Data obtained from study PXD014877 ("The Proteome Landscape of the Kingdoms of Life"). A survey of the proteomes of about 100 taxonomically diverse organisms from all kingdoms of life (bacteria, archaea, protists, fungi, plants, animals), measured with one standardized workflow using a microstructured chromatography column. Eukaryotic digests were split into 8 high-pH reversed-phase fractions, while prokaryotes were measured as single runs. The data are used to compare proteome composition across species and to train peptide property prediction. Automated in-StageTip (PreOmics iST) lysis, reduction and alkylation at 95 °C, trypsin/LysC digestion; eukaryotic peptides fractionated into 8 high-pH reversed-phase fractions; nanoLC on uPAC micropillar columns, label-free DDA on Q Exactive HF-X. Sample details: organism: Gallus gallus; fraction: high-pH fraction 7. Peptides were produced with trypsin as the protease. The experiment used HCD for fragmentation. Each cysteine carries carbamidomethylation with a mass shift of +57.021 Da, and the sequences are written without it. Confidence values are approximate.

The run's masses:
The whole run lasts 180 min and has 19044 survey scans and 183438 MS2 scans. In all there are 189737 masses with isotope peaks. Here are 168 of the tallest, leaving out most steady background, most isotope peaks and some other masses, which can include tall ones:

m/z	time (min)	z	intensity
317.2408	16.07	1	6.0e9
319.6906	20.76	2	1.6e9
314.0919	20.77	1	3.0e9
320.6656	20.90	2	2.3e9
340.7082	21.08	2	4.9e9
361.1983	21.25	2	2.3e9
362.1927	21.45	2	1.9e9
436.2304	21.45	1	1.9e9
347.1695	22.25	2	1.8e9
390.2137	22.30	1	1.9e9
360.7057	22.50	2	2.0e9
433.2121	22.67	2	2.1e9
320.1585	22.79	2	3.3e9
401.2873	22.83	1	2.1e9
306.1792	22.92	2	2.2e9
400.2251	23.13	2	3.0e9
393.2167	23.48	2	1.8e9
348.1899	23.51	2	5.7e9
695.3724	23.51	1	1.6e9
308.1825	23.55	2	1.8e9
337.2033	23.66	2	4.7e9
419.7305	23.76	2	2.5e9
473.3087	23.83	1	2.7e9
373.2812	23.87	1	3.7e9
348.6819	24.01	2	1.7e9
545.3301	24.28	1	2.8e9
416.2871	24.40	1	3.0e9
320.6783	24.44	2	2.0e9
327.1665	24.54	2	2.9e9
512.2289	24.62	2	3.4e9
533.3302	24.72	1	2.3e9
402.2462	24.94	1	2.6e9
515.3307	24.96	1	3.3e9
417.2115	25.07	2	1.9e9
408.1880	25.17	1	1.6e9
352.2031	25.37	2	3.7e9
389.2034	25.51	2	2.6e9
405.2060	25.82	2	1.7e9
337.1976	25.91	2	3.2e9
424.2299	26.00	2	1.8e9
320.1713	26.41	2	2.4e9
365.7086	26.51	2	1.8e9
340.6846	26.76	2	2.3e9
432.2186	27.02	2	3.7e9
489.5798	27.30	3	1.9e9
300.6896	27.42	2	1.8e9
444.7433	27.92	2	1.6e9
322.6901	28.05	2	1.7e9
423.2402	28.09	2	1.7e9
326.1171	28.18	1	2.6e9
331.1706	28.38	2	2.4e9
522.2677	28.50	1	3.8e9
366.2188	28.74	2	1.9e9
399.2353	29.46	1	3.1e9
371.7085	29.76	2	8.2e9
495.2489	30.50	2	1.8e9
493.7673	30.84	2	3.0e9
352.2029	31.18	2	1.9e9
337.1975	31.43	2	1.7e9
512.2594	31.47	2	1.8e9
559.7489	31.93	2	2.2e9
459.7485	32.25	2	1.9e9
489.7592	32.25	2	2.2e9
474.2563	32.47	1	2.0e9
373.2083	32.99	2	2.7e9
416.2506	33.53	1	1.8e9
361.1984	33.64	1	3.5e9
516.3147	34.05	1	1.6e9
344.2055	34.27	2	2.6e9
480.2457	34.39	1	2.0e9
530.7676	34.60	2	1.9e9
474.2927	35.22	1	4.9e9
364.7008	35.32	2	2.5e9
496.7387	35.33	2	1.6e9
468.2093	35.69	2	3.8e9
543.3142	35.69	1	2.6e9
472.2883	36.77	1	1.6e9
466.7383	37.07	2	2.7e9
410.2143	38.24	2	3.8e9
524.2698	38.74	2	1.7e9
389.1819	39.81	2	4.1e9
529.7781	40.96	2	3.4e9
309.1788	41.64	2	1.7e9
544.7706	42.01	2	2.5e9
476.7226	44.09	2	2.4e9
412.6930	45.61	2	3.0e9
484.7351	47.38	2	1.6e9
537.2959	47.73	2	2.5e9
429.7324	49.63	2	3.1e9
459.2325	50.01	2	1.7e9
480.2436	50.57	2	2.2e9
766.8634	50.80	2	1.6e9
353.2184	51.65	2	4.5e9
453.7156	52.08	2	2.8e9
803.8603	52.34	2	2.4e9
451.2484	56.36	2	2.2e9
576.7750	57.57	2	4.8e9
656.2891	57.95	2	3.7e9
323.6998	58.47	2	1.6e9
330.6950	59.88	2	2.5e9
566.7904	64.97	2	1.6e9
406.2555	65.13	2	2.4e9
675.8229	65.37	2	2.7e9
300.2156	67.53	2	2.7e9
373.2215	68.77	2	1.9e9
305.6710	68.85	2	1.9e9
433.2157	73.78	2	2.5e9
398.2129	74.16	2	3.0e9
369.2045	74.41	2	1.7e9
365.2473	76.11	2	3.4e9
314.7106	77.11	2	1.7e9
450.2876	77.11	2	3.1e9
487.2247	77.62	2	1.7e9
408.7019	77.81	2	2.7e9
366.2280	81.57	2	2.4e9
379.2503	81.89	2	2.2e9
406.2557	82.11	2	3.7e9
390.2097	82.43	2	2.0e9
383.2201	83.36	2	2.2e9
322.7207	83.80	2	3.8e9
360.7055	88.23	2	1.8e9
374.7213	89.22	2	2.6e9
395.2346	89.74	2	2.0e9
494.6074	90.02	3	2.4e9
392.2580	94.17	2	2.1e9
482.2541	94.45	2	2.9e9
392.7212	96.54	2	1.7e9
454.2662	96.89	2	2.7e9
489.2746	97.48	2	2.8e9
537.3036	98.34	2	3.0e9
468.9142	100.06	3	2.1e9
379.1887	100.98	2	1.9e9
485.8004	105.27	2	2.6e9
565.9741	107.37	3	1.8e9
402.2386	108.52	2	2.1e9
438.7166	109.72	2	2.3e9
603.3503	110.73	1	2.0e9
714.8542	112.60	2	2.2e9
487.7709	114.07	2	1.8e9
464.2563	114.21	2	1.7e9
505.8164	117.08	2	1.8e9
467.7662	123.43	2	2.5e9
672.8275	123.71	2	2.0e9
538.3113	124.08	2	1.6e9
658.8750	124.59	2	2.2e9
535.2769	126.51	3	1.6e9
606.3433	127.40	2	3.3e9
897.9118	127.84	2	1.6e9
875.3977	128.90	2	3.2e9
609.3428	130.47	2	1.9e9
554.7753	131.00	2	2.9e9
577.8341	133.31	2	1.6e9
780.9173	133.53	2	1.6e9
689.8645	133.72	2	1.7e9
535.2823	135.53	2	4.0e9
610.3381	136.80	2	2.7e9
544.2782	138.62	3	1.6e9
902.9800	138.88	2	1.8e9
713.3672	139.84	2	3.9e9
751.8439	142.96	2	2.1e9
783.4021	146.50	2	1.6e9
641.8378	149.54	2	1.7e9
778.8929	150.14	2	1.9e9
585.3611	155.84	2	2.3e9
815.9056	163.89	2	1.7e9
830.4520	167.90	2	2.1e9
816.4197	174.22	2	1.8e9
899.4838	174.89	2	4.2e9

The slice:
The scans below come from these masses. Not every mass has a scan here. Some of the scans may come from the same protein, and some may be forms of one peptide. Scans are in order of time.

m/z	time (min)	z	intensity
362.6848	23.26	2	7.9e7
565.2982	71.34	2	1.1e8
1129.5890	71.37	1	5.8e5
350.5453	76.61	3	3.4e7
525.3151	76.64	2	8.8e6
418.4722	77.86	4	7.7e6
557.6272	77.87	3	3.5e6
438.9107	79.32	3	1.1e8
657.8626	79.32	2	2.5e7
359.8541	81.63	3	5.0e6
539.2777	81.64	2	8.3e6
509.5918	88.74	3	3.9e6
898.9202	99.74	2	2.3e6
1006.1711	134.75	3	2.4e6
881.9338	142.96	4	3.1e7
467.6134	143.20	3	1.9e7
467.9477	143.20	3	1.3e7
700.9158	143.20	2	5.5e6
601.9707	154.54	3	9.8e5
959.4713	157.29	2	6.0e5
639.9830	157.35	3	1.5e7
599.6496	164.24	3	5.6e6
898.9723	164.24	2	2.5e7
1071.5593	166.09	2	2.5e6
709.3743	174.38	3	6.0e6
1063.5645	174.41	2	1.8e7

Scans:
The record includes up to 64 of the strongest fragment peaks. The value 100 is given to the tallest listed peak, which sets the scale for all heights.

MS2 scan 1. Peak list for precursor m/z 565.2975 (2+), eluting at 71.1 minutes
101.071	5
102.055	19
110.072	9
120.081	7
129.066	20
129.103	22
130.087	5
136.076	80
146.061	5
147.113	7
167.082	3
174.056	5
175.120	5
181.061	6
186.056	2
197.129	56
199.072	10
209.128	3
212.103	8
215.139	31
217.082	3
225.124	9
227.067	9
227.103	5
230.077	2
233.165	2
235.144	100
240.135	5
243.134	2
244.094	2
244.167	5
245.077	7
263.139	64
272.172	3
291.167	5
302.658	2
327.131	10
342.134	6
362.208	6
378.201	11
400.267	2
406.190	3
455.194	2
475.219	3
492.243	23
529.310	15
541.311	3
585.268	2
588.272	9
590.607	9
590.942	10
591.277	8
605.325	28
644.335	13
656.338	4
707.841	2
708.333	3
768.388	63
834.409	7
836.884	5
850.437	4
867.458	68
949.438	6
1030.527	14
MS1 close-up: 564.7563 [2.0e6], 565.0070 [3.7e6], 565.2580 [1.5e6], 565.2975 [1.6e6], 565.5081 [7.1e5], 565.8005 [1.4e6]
Fragment annotation: y1+ = 147.113; y3+ = 291.167; y4+ = 378.201; y5+ = 492.243; y6+ = 605.325; y7+ = 768.388; y8+ = 867.458; y9+ = 1030.527; b2+ = 263.139; b3+ = 362.208; y1-H2O+ = 129.103; y1-NH3+ = 130.087; y5-NH3+ = 475.219; y8-NH3+ = 850.437; a2+ = 235.144; immonium Y = 136.076
Rank 1: VYVYINSGSK - 99%
Protein: Integrin subunit alpha 4 (ITGA4, A0A1D5PKL9)

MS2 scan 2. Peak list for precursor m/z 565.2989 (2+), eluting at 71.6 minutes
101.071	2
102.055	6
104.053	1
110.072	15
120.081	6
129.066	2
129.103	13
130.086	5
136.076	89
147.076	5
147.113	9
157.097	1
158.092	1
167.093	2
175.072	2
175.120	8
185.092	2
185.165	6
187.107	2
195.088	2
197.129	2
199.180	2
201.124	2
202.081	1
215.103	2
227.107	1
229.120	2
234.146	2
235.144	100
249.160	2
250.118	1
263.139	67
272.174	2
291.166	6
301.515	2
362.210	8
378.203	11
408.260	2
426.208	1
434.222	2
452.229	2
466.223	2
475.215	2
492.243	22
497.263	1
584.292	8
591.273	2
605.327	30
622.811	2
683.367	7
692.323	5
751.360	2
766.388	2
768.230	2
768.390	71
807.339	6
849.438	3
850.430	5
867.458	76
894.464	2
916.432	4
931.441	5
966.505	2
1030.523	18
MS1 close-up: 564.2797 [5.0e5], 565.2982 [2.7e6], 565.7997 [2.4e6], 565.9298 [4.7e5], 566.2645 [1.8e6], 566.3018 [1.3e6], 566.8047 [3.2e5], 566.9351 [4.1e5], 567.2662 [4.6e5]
Same precursor as scan 1. Shared peaks include that scan's y1+, y3+, y4+, y5+, y6+, y7+, y8+ and y9+.
Fragment annotation: y1+ = 147.113; y2+ = 234.146; y3+ = 291.166; y4+ = 378.203; y5+ = 492.243; y6+ = 605.327; y7+ = 768.390; y8+ = 867.458; y9+ = 1030.523; b2+ = 263.139; b3+ = 362.210; y1-H2O+ = 129.103; y1-NH3+ = 130.086; y5-NH3+ = 475.215; y7-NH3+ = 751.360; y8-NH3+ = 850.430; a2+ = 235.144; internal NS = 202.081; immonium Y = 136.076
Rank 1: VYVYINSGSK - 99%
Protein: Integrin subunit alpha 4 (ITGA4, A0A1D5PKL9)

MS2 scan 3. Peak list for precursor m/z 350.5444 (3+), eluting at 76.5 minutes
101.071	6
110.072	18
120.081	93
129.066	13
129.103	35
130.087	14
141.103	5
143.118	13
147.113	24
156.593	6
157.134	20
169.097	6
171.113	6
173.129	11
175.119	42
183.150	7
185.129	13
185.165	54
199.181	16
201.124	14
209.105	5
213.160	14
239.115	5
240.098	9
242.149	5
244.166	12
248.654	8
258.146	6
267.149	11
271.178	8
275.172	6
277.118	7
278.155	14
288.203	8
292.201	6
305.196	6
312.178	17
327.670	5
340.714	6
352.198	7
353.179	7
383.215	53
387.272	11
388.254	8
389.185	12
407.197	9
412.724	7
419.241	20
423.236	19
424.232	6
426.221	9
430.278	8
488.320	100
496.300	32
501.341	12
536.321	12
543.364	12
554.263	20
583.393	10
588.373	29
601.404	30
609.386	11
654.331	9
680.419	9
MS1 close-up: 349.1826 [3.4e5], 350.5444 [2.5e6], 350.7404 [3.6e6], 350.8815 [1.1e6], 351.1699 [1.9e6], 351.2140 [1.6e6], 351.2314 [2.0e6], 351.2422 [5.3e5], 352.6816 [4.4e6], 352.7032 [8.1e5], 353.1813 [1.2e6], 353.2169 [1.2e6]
Fragment annotation: y1+ = 175.119; y2+ = 312.178; y2++ = 156.593; y3+ = 383.215; y4+ = 496.300; y4++ = 248.654; y5+ = 609.386; y5++ = 305.196; y6+ = 680.419; y6++ = 340.714; b2-H2O+ = 239.115; b2-NH3+ = 240.098; b3-H2O+ = 352.198; b3-NH3+ = 353.179; b4-H2O+ = 423.236; b5-H2O+ = 536.321; a1+ = 101.071; immonium H = 110.072
Rank 1: QQLALLAHR - 99%
Protein: MCM N-terminal domain-containing protein (A0A8V0X5A6)

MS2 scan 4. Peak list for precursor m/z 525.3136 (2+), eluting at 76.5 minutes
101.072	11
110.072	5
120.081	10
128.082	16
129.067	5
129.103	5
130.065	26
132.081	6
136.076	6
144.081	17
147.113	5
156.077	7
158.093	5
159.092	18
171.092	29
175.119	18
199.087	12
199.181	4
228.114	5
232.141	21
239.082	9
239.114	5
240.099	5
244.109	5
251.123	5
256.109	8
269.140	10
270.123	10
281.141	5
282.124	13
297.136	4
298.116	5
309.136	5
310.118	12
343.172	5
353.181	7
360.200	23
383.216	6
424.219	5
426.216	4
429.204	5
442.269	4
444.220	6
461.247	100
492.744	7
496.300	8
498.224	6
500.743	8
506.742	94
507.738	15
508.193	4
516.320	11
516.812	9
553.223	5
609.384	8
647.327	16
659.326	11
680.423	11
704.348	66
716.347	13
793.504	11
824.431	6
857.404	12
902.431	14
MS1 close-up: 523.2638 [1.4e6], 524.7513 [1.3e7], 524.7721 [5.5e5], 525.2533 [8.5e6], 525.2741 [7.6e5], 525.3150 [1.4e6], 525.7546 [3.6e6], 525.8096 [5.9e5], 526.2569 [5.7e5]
The same neutral mass as scan 3, in a different charge state and at about the same time. The peaks in common include scan 3's y1+, y3+, y4+, y5+ and y6+.
Fragment annotation: y1+ = 175.119; y3+ = 383.216; y4+ = 496.300; y5+ = 609.384; y6+ = 680.423; y7+ = 793.504; y1-NH3+ = 158.093; b2-H2O+ = 239.114; b2-NH3+ = 240.099; b3-NH3+ = 353.181; b4-NH3+ = 424.219; a1+ = 101.072; immonium H = 110.072
Rank 1: QQLALLAHR - 80%; QQALLIAHR - 10%
Different peptides fit this precursor.
Protein: MCM N-terminal domain-containing protein (A0A8V0X5A6), if the peptide is right

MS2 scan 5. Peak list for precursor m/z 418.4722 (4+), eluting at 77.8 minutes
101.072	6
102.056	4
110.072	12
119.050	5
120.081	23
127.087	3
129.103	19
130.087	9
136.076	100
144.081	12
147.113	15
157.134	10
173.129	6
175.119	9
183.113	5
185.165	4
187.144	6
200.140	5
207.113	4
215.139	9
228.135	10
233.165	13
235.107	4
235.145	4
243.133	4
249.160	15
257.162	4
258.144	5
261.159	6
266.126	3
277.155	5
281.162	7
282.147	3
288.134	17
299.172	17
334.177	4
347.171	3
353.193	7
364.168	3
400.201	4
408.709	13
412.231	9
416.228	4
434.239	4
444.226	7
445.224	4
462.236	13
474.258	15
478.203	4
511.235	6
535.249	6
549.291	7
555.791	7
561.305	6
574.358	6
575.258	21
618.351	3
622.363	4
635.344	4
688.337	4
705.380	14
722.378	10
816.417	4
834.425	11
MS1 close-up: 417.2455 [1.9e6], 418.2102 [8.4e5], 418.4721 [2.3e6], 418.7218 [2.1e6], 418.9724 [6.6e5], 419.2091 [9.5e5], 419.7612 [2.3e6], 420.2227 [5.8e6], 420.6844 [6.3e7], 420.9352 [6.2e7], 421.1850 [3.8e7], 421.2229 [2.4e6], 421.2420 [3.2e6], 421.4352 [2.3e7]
Fragment annotation: y1+ = 147.113; y3+ = 412.231; y4+ = 549.291; y6+ = 705.380; y6++ = 353.193; y7+ = 834.425; y8++ = 474.258; y9++ = 555.791; y12++ = 722.378; b2+ = 228.135; b3+ = 299.172; b4+ = 462.236; b5+ = 561.305; y1-H2O+ = 129.103; y1-NH3+ = 130.087; y2-H2O+ = 257.162; y2-NH3+ = 258.144; y7-H2O+ = 816.417; y7-H2O++ = 408.709; b3-H2O+ = 281.162; b3-NH3+ = 282.147; b4-H2O+ = 444.226; a1+ = 101.072; a2+ = 200.140; a4+ = 434.239; internal AY-CO = 207.113; internal LE-CO = 215.139; internal AY = 235.107; internal LE = 243.133; internal YL-CO = 249.160; internal HQ = 266.126; internal YL = 277.155; internal VAY = 334.177; immonium E = 102.056; immonium H = 110.072; immonium Y = 136.076
Rank 1: QVAYVYLEGVHHQK - 99%
Protein: Integrin subunit alpha 4 (ITGA4, A0A1D5PKL9)

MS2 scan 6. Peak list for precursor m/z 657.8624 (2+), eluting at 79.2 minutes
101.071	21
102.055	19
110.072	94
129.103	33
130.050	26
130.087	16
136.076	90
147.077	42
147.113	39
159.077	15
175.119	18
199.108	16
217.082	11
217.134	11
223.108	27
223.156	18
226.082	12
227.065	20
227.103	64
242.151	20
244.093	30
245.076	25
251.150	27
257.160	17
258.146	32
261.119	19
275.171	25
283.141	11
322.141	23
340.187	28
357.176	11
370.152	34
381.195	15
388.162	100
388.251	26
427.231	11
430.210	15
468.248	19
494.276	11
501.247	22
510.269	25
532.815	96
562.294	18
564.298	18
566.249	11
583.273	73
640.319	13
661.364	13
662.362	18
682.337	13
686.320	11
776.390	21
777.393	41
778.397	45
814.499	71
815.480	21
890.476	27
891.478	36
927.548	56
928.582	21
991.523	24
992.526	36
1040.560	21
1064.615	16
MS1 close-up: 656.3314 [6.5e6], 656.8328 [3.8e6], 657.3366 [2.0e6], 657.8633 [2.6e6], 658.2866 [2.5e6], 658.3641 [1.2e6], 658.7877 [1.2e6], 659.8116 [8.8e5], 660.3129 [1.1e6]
Fragment annotation: y1+ = 147.113; y2+ = 275.171; y3+ = 388.251; y8+ = 927.548; y9+ = 1064.615; y9++ = 532.815; b3+ = 388.162; b4+ = 501.247; b6+ = 686.320; b9+ = 1040.560; y1-H2O+ = 129.103; y1-NH3+ = 130.087; y2-H2O+ = 257.160; y2-NH3+ = 258.146; b3-H2O+ = 370.152; a2+ = 223.108; internal LGQQ = 427.231; immonium Q = 101.071; immonium H = 110.072; immonium Y = 136.076
Rank 1: SYHLGQQILQK - 99%
Protein: Integrin subunit alpha 4 (ITGA4, A0A1D5PKL9)

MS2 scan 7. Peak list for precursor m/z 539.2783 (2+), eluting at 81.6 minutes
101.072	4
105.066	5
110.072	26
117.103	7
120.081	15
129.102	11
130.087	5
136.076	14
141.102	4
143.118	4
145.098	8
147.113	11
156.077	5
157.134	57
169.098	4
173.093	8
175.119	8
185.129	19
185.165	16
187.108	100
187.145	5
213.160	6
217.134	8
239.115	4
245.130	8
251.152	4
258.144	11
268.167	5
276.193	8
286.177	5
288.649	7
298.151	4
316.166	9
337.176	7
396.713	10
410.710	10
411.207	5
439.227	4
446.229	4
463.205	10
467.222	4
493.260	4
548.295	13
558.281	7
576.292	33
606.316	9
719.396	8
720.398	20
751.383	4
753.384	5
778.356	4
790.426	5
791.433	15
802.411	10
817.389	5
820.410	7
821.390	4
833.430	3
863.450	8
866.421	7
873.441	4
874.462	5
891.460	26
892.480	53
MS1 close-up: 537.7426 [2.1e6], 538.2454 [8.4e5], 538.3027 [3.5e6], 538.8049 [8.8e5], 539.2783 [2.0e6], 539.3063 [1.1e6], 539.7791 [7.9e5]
Fragment annotation: y2+ = 187.108; y3+ = 258.144; b2+ = 239.115; b4+ = 463.205; b5+ = 576.292; b5++ = 288.649; b6++ = 337.176; b7+ = 820.410; b7++ = 410.710; b8++ = 446.229; y2-H2O+ = 169.098; b5-H2O+ = 558.281; b8-H2O+ = 873.441; a3+ = 298.151; a5+ = 548.295; internal PFA = 316.166; immonium H = 110.072; immonium F = 120.081
Rank 1: HTSHLPFAPA - 99%
Protein: Lipid droplet-regulating VLDL assembly factor AUP1 (AUP1, A0A8V0XN95)

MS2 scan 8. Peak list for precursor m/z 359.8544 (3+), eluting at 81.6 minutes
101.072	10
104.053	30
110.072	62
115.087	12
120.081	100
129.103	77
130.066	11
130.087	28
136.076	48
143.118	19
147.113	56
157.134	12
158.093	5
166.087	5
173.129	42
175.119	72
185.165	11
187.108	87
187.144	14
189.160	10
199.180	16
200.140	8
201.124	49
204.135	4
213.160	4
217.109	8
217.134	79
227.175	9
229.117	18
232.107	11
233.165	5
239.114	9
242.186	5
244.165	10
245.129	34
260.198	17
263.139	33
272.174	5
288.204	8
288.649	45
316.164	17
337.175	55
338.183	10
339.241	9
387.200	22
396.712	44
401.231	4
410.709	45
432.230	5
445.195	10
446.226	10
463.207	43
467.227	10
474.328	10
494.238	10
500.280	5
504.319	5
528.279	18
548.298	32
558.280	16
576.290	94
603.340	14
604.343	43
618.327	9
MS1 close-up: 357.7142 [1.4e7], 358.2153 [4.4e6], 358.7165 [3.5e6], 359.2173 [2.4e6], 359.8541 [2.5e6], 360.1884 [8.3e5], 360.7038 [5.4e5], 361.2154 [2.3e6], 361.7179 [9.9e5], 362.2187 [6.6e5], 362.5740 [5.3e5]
The same neutral mass as scan 7, in a different charge state and at about the same time. The peaks in common include scan 7's b2+, b4+, b5+, b5++, b6++, b7++, b8++ and y2+.
Fragment annotation: y2+ = 187.108; b2+ = 239.114; b4+ = 463.207; b4++ = 232.107; b5+ = 576.290; b5++ = 288.649; b6++ = 337.175; b7++ = 410.709; b8++ = 446.226; b4-H2O+ = 445.195; b5-H2O+ = 558.280; a5+ = 548.298; internal PFA = 316.164; internal SHL = 338.183; immonium H = 110.072; immonium F = 120.081
Rank 1: HTSHLPFAPA - 98%
Protein: Lipid droplet-regulating VLDL assembly factor AUP1 (AUP1, A0A8V0XN95)

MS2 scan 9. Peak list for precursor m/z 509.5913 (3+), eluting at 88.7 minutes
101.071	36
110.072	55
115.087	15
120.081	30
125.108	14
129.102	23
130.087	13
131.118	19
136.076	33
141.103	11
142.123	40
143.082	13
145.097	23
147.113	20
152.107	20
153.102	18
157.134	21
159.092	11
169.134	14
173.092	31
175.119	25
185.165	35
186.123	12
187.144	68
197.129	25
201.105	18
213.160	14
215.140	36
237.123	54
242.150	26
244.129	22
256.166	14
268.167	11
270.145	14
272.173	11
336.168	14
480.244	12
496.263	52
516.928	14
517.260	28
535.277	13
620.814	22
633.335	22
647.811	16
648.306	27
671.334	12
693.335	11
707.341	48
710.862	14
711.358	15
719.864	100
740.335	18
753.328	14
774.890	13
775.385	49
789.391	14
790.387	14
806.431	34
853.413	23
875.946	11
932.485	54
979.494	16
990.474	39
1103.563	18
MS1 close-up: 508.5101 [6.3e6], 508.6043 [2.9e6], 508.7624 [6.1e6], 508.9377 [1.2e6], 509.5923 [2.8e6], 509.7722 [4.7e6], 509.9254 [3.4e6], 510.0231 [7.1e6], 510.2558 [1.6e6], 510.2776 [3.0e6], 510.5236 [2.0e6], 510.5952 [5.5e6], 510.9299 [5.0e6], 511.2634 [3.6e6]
Fragment annotation: nothing assigned
Rank 1: none found

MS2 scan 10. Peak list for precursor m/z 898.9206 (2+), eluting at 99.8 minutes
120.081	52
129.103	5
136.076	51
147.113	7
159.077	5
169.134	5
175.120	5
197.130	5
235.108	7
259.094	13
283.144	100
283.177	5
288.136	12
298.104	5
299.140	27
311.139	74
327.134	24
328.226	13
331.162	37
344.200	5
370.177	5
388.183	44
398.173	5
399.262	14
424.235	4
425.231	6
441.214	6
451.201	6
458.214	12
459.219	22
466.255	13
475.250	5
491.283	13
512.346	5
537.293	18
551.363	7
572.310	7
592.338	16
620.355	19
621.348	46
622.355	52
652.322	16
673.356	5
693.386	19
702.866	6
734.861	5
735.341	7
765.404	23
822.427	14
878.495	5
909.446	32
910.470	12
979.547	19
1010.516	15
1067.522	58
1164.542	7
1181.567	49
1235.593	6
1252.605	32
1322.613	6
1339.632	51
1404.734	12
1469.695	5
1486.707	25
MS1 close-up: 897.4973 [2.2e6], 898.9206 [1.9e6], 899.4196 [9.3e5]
Fragment annotation: y1+ = 147.113; y5+ = 491.283; y6+ = 592.338; y7+ = 693.386; y8+ = 822.427; y9+ = 909.446; y10+ = 1010.516; y11+ = 1067.522; y12+ = 1181.567; y13+ = 1252.605; y14+ = 1339.632; y15+ = 1486.707; b2+ = 311.139; b3+ = 458.214; y1-H2O+ = 129.103; y12-NH3+ = 1164.542; y13-NH3+ = 1235.593; y14-NH3+ = 1322.613; y15-NH3+ = 1469.695; y15-H2O++ = 734.861; y15-NH3++ = 735.341; a2+ = 283.144; internal SA = 159.077; internal FS = 235.108; internal YFS = 398.173; immonium F = 120.081; immonium Y = 136.076
Rank 1: FYFSANGTSETTSGSIK - 99%
Protein: Integrin subunit alpha 4 (ITGA4, A0A1D5PKL9)

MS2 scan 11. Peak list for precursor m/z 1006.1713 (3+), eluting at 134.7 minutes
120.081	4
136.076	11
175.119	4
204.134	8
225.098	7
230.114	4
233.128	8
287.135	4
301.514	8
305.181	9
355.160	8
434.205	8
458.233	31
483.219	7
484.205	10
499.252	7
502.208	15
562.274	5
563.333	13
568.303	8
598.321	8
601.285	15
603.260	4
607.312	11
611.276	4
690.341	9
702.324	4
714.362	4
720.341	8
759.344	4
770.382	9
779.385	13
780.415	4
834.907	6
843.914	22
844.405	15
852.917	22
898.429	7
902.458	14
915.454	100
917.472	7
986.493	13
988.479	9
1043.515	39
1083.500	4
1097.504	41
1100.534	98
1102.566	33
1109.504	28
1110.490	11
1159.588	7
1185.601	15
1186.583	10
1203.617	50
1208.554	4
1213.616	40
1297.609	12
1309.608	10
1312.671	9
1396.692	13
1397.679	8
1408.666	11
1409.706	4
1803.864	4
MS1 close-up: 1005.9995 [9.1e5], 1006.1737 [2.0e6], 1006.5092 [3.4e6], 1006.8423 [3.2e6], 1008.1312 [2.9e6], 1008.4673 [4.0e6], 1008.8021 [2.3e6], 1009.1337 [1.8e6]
Fragment annotation: y2+ = 204.134; y3+ = 305.181; y5+ = 562.274; y6+ = 690.341; y8+ = 915.454; y8++ = 458.233; y9+ = 986.493; y10+ = 1043.515; y11+ = 1100.534; y12+ = 1213.616; y12++ = 607.312; y13+ = 1312.671; b11+ = 1102.566; b12+ = 1203.617; b17++ = 852.917; b18+ = 1803.864; b18++ = 902.458; y8-NH3+ = 898.429; y11-NH3+ = 1083.500; b12-H2O+ = 1185.601; b16-H2O++ = 779.385; b17-H2O++ = 843.914; internal QT = 230.114; internal QTG = 287.135; internal PQQE = 483.219; internal PSSTEV = 601.285; internal PQQEQ = 611.276; immonium F = 120.081; immonium Y = 136.076
Rank 1: LGYSVGAGHFLTPSSTEVIGGAPQQEQTGK - 90%
Protein: Integrin subunit alpha 4 (ITGA4, A0A1D5PKL9)

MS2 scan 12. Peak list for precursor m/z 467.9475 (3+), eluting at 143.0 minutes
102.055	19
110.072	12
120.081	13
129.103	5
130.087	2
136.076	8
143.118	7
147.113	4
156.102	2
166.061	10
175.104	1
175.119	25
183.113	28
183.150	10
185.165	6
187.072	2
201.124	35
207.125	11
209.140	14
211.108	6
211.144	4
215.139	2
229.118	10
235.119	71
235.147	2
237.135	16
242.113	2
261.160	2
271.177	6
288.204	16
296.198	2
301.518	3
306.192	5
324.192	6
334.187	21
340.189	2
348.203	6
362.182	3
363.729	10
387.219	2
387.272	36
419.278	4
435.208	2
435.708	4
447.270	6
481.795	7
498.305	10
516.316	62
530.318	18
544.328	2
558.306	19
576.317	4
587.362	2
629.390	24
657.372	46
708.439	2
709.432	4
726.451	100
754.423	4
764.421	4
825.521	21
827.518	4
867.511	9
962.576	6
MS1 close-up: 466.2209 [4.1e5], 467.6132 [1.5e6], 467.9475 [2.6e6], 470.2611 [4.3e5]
Fragment annotation: y1+ = 175.119; y2+ = 288.204; y3+ = 387.272; y4+ = 516.316; y6+ = 726.451; y6++ = 363.729; y7+ = 825.521; y8+ = 962.576; y8++ = 481.795; y9++ = 530.318; b2+ = 229.118; b5+ = 576.317; y2-NH3+ = 271.177; y4-H2O+ = 498.305; y6-H2O+ = 708.439; y6-NH3+ = 709.432; b2-H2O+ = 211.108; b3-H2O+ = 324.192; b5-H2O+ = 558.306; b6-H2O+ = 657.372; b7-H2O+ = 754.423; b8-H2O+ = 867.511; a1+ = 102.055; a2+ = 201.124; internal LP-CO = 183.150; internal PH-CO = 207.125; internal HV-CO = 209.140; internal LP = 211.144; internal PH = 235.119; internal HV = 237.135; internal PHV = 334.187; internal PLE = 340.189; internal LPH = 348.203; internal VLPH = 447.270; internal PHVPL = 544.328; immonium H = 110.072
Rank 1: EVLPHVPLEVIR as its M+1 isotope - 99%
Protein: Lipid droplet-regulating VLDL assembly factor AUP1 (AUP1, A0A8V0XN95)

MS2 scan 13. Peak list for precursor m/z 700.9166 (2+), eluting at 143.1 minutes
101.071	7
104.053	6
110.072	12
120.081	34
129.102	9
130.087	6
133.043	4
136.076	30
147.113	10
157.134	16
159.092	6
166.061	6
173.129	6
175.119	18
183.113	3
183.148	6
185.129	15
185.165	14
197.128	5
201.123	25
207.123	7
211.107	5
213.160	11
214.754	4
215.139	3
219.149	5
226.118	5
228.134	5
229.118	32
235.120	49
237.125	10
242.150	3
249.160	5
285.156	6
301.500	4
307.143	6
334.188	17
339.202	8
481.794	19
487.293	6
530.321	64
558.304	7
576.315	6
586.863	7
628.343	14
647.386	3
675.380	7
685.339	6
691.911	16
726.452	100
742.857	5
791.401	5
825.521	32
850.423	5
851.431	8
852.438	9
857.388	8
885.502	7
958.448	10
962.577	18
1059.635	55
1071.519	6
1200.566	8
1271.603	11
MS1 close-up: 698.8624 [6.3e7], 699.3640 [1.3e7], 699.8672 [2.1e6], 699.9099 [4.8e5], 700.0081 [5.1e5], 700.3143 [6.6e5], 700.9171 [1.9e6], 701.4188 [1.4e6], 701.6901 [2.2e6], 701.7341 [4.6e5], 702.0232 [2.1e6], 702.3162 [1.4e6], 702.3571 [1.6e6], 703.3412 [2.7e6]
Fragment annotation: y1+ = 175.119; y6+ = 726.452; y7+ = 825.521; y8+ = 962.577; y8++ = 481.794; y9+ = 1059.635; y9++ = 530.321; y10++ = 586.863; b2+ = 229.118; b5+ = 576.315; b6+ = 675.380; b2-H2O+ = 211.107; b5-H2O+ = 558.304; a2+ = 201.123; a6+ = 647.386; precursor-H2O++ = 691.911; internal VL-CO = 185.165; internal VP = 197.128; internal PH-CO = 207.123; internal VL = 213.160; internal PH = 235.120; internal PHV = 334.188; immonium H = 110.072
Rank 1: EVLPHVPLEVIR - 99%
Protein: Lipid droplet-regulating VLDL assembly factor AUP1 (AUP1, A0A8V0XN95)

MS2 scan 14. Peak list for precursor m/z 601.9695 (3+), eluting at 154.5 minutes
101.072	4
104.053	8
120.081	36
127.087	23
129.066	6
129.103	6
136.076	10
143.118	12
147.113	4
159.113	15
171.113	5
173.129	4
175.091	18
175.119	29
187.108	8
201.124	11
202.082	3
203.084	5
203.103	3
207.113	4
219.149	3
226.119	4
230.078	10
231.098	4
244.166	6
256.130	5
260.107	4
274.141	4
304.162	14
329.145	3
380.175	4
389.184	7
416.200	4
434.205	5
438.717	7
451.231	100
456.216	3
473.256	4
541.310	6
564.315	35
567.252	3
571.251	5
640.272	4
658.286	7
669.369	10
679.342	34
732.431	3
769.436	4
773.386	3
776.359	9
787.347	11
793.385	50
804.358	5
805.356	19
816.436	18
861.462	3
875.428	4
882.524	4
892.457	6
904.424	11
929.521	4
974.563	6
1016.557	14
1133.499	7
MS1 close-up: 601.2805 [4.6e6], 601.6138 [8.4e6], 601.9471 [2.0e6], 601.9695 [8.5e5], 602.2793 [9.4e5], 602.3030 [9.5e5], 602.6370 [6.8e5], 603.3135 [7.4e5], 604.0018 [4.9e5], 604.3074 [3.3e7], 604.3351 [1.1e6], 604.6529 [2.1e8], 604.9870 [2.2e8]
Fragment annotation: y1+ = 147.113; y2+ = 244.166; y6+ = 769.436; y7+ = 882.524; b2+ = 129.066; y1-H2O+ = 129.103; a2+ = 101.072; immonium F = 120.081; immonium Y = 136.076
Rank 1: AGDDAYETVLHIQFPK - 50%
Protein: Integrin subunit alpha 4 (ITGA4, A0A1D5PKL9), if the peptide is right

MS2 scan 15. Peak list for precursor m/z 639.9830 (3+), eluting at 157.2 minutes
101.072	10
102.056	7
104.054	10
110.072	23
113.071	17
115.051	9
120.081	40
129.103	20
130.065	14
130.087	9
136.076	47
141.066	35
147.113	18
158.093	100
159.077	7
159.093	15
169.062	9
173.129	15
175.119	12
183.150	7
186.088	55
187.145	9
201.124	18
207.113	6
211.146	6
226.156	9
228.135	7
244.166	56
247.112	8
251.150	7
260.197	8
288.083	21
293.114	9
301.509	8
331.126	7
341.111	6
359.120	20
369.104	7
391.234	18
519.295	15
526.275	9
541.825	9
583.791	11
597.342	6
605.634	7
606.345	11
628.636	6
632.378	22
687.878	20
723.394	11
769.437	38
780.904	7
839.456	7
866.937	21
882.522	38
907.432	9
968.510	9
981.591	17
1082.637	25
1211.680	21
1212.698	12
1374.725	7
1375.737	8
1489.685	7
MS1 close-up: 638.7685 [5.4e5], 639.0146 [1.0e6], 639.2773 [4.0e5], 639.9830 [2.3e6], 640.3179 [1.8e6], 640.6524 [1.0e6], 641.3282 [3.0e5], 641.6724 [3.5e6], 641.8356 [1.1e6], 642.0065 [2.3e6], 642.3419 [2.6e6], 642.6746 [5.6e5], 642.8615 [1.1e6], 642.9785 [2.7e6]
Fragment annotation: y1+ = 147.113; y2+ = 244.166; y3+ = 391.234; y4+ = 519.295; y5+ = 632.378; y6+ = 769.437; y7+ = 882.522; y8+ = 981.591; y9+ = 1082.637; y9++ = 541.825; y10+ = 1211.680; y10++ = 606.345; y11++ = 687.878; y12++ = 723.394; y13++ = 780.904; y15++ = 866.937; b2+ = 186.088; y1-H2O+ = 129.103; y1-NH3+ = 130.087; y2-H2O+ = 226.156; y10-H2O++ = 597.342; b2-NH3+ = 169.062; b4-NH3+ = 341.111; a2+ = 158.093; internal TV-CO = 173.129; internal TV = 201.124; internal LH = 251.150; internal GDD = 288.083; internal YE = 293.114; internal AGDD = 359.120; internal HIQF = 526.275; immonium Q = 101.072; immonium E = 102.056; immonium H = 110.072; immonium F = 120.081; immonium Y = 136.076
Rank 1: NAGDDAYETVLHIQFPK - 99%
Protein: Integrin subunit alpha 4 (ITGA4, A0A1D5PKL9)

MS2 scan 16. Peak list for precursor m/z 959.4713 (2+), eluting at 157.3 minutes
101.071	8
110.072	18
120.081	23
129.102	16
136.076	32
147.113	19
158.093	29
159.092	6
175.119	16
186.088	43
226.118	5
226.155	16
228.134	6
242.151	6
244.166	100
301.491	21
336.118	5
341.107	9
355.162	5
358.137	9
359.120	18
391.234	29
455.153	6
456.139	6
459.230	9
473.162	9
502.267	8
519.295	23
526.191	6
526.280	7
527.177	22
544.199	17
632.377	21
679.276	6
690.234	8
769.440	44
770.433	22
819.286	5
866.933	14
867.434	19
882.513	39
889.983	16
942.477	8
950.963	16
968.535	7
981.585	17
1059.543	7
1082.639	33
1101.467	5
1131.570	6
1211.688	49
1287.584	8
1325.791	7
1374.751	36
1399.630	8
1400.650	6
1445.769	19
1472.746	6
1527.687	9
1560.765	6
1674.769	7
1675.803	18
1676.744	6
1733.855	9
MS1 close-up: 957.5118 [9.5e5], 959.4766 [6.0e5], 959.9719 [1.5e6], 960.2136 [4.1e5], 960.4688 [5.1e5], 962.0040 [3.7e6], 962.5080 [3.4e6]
The same neutral mass as scan 15, at another charge and at about the same time. The peaks in common include that scan's y4+, y5+, y6+, y7+, y8+, y9+, y10+ and y15++.
Fragment annotation: y1+ = 147.113; y2+ = 244.166; y3+ = 391.234; y4+ = 519.295; y5+ = 632.377; y6+ = 769.440; y7+ = 882.513; y8+ = 981.585; y9+ = 1082.639; y10+ = 1211.688; y11+ = 1374.751; y12+ = 1445.769; y14+ = 1675.803; y15++ = 866.933; b2+ = 186.088; b4+ = 358.137; b5+ = 473.162; b6+ = 544.199; b13+ = 1399.630; b14+ = 1527.687; b15+ = 1674.769; y1-H2O+ = 129.102; y2-H2O+ = 226.155; y4-NH3+ = 502.267; b4-NH3+ = 341.107; b5-H2O+ = 455.153; b5-NH3+ = 456.139; b6-H2O+ = 526.191; b6-NH3+ = 527.177; b7-NH3+ = 690.234; b8-NH3+ = 819.286; a2+ = 158.093; precursor-NH3++ = 950.963; internal IQ = 242.151; internal AGDD = 359.120; internal HIQF = 526.280; immonium Q = 101.071; immonium H = 110.072; immonium F = 120.081; immonium Y = 136.076; y15++ isotope = 867.434
Rank 1: NAGDDAYETVLHIQFPK - 99%
Protein: Integrin subunit alpha 4 (ITGA4, A0A1D5PKL9)

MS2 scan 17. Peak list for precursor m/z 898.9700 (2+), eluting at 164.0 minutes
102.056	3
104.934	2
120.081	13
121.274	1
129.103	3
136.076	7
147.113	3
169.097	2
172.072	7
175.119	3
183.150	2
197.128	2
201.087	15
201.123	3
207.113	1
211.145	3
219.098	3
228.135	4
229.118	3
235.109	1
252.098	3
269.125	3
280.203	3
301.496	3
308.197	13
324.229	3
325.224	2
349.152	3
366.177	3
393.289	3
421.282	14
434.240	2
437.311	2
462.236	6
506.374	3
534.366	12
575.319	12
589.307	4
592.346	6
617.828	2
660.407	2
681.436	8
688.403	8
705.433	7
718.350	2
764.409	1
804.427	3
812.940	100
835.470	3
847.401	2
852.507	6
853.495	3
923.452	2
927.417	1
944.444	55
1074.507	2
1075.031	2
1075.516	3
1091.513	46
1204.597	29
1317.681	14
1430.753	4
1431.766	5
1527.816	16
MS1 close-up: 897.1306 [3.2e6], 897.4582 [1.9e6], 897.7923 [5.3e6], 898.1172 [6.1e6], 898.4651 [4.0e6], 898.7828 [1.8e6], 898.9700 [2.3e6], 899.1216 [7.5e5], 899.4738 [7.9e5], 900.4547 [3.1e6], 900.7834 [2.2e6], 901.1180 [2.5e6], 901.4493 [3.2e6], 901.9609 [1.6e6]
Fragment annotation: y1+ = 175.119; y6+ = 589.307; y7+ = 718.350; y9+ = 944.444; y10+ = 1091.513; y11+ = 1204.597; y12+ = 1317.681; y13+ = 1430.753; y14+ = 1527.816; y14++ = 764.409; y15++ = 812.940; b2+ = 172.072; b3+ = 269.125; b4+ = 366.177; b6+ = 592.346; b7+ = 705.433; y9-NH3+ = 927.417; y15-NH3++ = 804.427; b3-NH3+ = 252.098; b4-NH3+ = 349.152; b5-NH3+ = 462.236; b6-NH3+ = 575.319; b7-NH3+ = 688.403; b8-NH3+ = 835.470; internal PL-CO = 183.150; internal EA = 201.087; internal PL = 211.145; internal PPL = 308.197; internal PLL = 324.229; internal PPLL = 421.282; internal PLLL = 437.311; internal PPLLL = 534.366; internal PPLLLF = 681.436; immonium E = 102.056; immonium F = 120.081; y13+ isotope = 1431.766
Rank 1: GNPPLLLFPEEAATNGR as its M+1 isotope - 98%
Protein: Lipid droplet-regulating VLDL assembly factor AUP1 (AUP1, A0A8V0XN95)

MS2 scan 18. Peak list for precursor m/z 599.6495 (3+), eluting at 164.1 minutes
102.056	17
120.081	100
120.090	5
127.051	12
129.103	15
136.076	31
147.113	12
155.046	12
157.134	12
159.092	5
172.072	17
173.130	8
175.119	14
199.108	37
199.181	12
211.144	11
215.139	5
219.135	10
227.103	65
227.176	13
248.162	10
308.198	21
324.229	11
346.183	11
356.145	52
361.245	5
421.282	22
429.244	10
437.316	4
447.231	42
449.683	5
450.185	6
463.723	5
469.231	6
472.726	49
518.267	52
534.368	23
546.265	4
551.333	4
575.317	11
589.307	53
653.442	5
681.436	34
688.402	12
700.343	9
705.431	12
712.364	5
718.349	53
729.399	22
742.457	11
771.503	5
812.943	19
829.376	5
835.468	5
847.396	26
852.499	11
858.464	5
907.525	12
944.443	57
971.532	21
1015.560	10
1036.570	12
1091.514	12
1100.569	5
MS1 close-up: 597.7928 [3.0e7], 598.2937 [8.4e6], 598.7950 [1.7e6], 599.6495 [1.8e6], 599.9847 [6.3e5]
Fragment annotation: y1+ = 175.119; y3+ = 346.183; y4+ = 447.231; y5+ = 518.267; y6+ = 589.307; y7+ = 718.349; y8+ = 847.396; y9+ = 944.443; y9++ = 472.726; y10+ = 1091.514; y10++ = 546.265; y15++ = 812.943; b2+ = 172.072; b7+ = 705.431; b8+ = 852.499; y7-H2O+ = 700.343; y8-H2O+ = 829.376; y9-H2O++ = 463.723; b2-NH3+ = 155.046; b6-NH3+ = 575.317; b7-NH3+ = 688.402; b8-NH3+ = 835.468; internal PE-CO = 199.108; internal LL-CO = 199.181; internal PL = 211.144; internal PE = 227.103; internal LL = 227.176; internal PPL = 308.198; internal PLL = 324.229; internal PEE = 356.145; internal PPLL = 421.282; internal PLLL = 437.316; internal PPLLL = 534.368; internal PPLLLF = 681.436; immonium E = 102.056; immonium F = 120.081
Rank 1: GNPPLLLFPEEAATNGR as its M+1 isotope - 99%
Protein: Lipid droplet-regulating VLDL assembly factor AUP1 (AUP1, A0A8V0XN95)

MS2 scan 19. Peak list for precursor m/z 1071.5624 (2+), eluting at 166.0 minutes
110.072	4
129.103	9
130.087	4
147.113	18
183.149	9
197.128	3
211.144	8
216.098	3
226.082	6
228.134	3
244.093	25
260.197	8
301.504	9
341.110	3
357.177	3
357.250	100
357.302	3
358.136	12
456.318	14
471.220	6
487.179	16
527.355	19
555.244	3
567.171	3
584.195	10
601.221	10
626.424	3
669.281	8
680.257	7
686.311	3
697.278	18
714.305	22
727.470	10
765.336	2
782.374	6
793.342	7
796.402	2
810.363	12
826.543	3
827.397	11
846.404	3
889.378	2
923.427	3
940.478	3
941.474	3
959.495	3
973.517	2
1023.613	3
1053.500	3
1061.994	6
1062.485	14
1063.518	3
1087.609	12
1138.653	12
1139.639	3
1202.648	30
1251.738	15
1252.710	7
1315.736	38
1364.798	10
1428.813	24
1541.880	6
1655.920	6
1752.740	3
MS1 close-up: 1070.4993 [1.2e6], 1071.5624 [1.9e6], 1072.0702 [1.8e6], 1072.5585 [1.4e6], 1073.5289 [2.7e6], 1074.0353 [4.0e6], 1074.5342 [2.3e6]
Fragment annotation: y1+ = 147.113; y2+ = 260.197; y3+ = 357.250; y4+ = 456.318; y5+ = 527.355; y6+ = 626.424; y7+ = 727.470; y8+ = 826.543; y10+ = 1087.609; y11+ = 1202.648; y12+ = 1315.736; y13+ = 1428.813; b2+ = 244.093; b3+ = 358.136; b4+ = 487.179; b5+ = 601.221; b6+ = 714.305; b7+ = 827.397; b8+ = 940.478; y1-H2O+ = 129.103; y1-NH3+ = 130.087; y11-CH4SO+ = 1138.653; y12-CH4SO+ = 1251.738; b2-H2O+ = 226.082; b3-NH3+ = 341.110; b5-NH3+ = 584.195; b6-NH3+ = 697.278; b7-NH3+ = 810.363; a2+ = 216.098; a6+ = 686.311; internal PL-CO = 183.149; internal VP = 197.128; internal PL = 211.144; internal NL = 228.134; internal ENL = 357.177; internal NENL = 471.220; b8+ isotope = 941.474
Rank 1: NENENLLLDNM[Oxidation]VTVAVPLK - 99%
Protein: Integrin subunit alpha 4 (ITGA4, A0A1D5PKL9)

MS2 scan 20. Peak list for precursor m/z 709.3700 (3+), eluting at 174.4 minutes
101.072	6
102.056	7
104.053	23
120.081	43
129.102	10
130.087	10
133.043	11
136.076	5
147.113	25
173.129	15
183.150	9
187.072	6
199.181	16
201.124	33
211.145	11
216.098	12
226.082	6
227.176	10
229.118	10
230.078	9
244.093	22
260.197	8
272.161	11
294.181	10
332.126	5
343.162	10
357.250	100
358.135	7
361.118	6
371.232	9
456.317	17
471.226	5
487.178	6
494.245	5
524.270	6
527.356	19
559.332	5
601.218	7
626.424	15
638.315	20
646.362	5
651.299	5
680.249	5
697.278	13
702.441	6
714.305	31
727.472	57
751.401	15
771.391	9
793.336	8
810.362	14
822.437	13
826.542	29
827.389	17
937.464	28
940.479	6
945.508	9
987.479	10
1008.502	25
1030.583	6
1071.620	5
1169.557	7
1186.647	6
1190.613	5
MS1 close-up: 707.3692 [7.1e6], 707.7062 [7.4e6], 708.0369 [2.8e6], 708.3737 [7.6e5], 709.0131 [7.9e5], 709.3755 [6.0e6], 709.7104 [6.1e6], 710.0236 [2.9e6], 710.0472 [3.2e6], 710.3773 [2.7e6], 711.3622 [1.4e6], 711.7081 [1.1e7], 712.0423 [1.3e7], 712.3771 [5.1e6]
Compared with scan 19, this peptide measures about 16.02 Da lighter. The peaks in common include scan 19's y1+, y2+, y3+, y4+, y5+, y6+, y7+ and y8+. Moved by the same mass: scan 19's y11+ to 1186.647.
Fragment annotation: y1+ = 147.113; y2+ = 260.197; y3+ = 357.250; y4+ = 456.317; y5+ = 527.356; y6+ = 626.424; y7+ = 727.472; y8+ = 826.542; y10+ = 1071.620; y11+ = 1186.647; b2+ = 244.093; b3+ = 358.135; b4+ = 487.178; b5+ = 601.218; b6+ = 714.305; b7+ = 827.389; b8+ = 940.479; y1-H2O+ = 129.102; y1-NH3+ = 130.087; b2-H2O+ = 226.082; b6-NH3+ = 697.278; b7-NH3+ = 810.362; a2+ = 216.098; internal VT-CO = 173.129; internal PL-CO = 183.150; internal LL-CO = 199.181; internal VT = 201.124; internal PL = 211.145; internal LL = 227.176; internal LD = 229.118; internal DN = 230.078; internal TVA = 272.161; internal LDN = 343.162; internal DNM = 361.118; internal VTVA = 371.232; immonium E = 102.056; immonium M = 104.053
Rank 1: NENENLLLDNMVTVAVPLK - 90%
Protein: Integrin subunit alpha 4 (ITGA4, A0A1D5PKL9)

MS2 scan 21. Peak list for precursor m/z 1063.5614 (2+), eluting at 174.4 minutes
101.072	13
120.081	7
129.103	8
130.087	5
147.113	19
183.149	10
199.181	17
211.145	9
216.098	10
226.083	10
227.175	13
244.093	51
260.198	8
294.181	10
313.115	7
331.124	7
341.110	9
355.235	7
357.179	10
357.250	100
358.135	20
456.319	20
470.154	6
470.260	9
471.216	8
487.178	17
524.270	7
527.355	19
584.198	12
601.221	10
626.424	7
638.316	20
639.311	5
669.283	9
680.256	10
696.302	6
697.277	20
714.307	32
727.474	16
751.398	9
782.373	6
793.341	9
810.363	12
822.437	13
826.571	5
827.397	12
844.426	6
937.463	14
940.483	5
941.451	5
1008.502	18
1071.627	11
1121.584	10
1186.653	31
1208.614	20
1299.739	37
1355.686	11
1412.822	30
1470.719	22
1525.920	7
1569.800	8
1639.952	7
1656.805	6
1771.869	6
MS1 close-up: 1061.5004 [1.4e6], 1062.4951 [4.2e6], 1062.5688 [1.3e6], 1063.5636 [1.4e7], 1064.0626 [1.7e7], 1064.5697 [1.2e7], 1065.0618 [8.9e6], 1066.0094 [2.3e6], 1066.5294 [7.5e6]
The same neutral mass as scan 20, in a different charge state and at about the same time. Shared peaks include that scan's y2+, y3+, y4+, y5+, y6+, y7+, y10+ and y11+.
Fragment annotation: y1+ = 147.113; y2+ = 260.198; y3+ = 357.250; y4+ = 456.319; y5+ = 527.355; y6+ = 626.424; y7+ = 727.474; y10+ = 1071.627; y11+ = 1186.653; y12+ = 1299.739; y13+ = 1412.822; y14+ = 1525.920; y15+ = 1639.952; b2+ = 244.093; b3+ = 358.135; b4+ = 487.178; b5+ = 601.221; b6+ = 714.307; b7+ = 827.397; b8+ = 940.483; y1-H2O+ = 129.103; y1-NH3+ = 130.087; b2-H2O+ = 226.083; b3-NH3+ = 341.110; b4-NH3+ = 470.154; b5-NH3+ = 584.198; b6-H2O+ = 696.302; b6-NH3+ = 697.277; b7-NH3+ = 810.363; a2+ = 216.098; internal PL-CO = 183.149; internal LL-CO = 199.181; internal PL = 211.145; internal LL = 227.175; internal ENL = 357.179; internal ENLL = 470.260
Rank 1: NENENLLLDNMVTVAVPLK - 99%
Protein: Integrin subunit alpha 4 (ITGA4, A0A1D5PKL9)

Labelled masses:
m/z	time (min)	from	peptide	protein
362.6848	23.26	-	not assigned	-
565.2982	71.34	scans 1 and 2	VYVYINSGSK	ITGA4
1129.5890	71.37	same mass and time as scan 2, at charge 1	VYVYINSGSK	ITGA4
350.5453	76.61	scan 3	QQLALLAHR	MCM N-terminal domain-containing protein (A0A8V0X5A6)
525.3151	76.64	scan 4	QQLALLAHR (uncertain)	MCM N-terminal domain-containing protein (A0A8V0X5A6), if the peptide is right
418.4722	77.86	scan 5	QVAYVYLEGVHHQK	ITGA4
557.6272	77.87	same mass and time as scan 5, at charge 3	QVAYVYLEGVHHQK	ITGA4
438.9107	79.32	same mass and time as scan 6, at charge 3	SYHLGQQILQK	ITGA4
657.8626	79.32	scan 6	SYHLGQQILQK	ITGA4
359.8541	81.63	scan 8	HTSHLPFAPA	AUP1
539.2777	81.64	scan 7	HTSHLPFAPA	AUP1
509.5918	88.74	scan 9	not assigned	-
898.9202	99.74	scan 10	FYFSANGTSETTSGSIK	ITGA4
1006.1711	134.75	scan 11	LGYSVGAGHFLTPSSTEVIGGAPQQEQTGK	ITGA4
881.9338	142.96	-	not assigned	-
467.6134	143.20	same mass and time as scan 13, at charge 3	EVLPHVPLEVIR	AUP1
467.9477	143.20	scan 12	EVLPHVPLEVIR as its M+1 isotope	AUP1
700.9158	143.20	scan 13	EVLPHVPLEVIR	AUP1
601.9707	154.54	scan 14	AGDDAYETVLHIQFPK (only a guess)	ITGA4, if the peptide is right
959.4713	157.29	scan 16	NAGDDAYETVLHIQFPK	ITGA4
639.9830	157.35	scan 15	NAGDDAYETVLHIQFPK	ITGA4
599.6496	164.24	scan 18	GNPPLLLFPEEAATNGR as its M+1 isotope	AUP1
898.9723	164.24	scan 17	GNPPLLLFPEEAATNGR as its M+1 isotope	AUP1
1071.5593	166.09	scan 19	NENENLLLDNM[Oxidation]VTVAVPLK	ITGA4
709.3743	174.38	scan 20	NENENLLLDNMVTVAVPLK	ITGA4
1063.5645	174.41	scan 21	NENENLLLDNMVTVAVPLK	ITGA4

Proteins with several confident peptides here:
- Scans 1, 2, 5, 6, 10, 11, 15, 16, 19, 20 and 21: 7 peptides of Integrin subunit alpha 4 (ITGA4, A0A1D5PKL9). These scans cover residues 244-273, 331-340, 525-541, 572-582, 657-673, 745-763 and 948-961 of its 1021 residues. Scan 14 may belong here too.
- Scans 7, 8, 12, 13, 17 and 18: 3 peptides of Lipid droplet-regulating VLDL assembly factor AUP1 (AUP1, A0A8V0XN95). These scans cover residues 153-169, 274-283 and 320-331 of its 433 residues.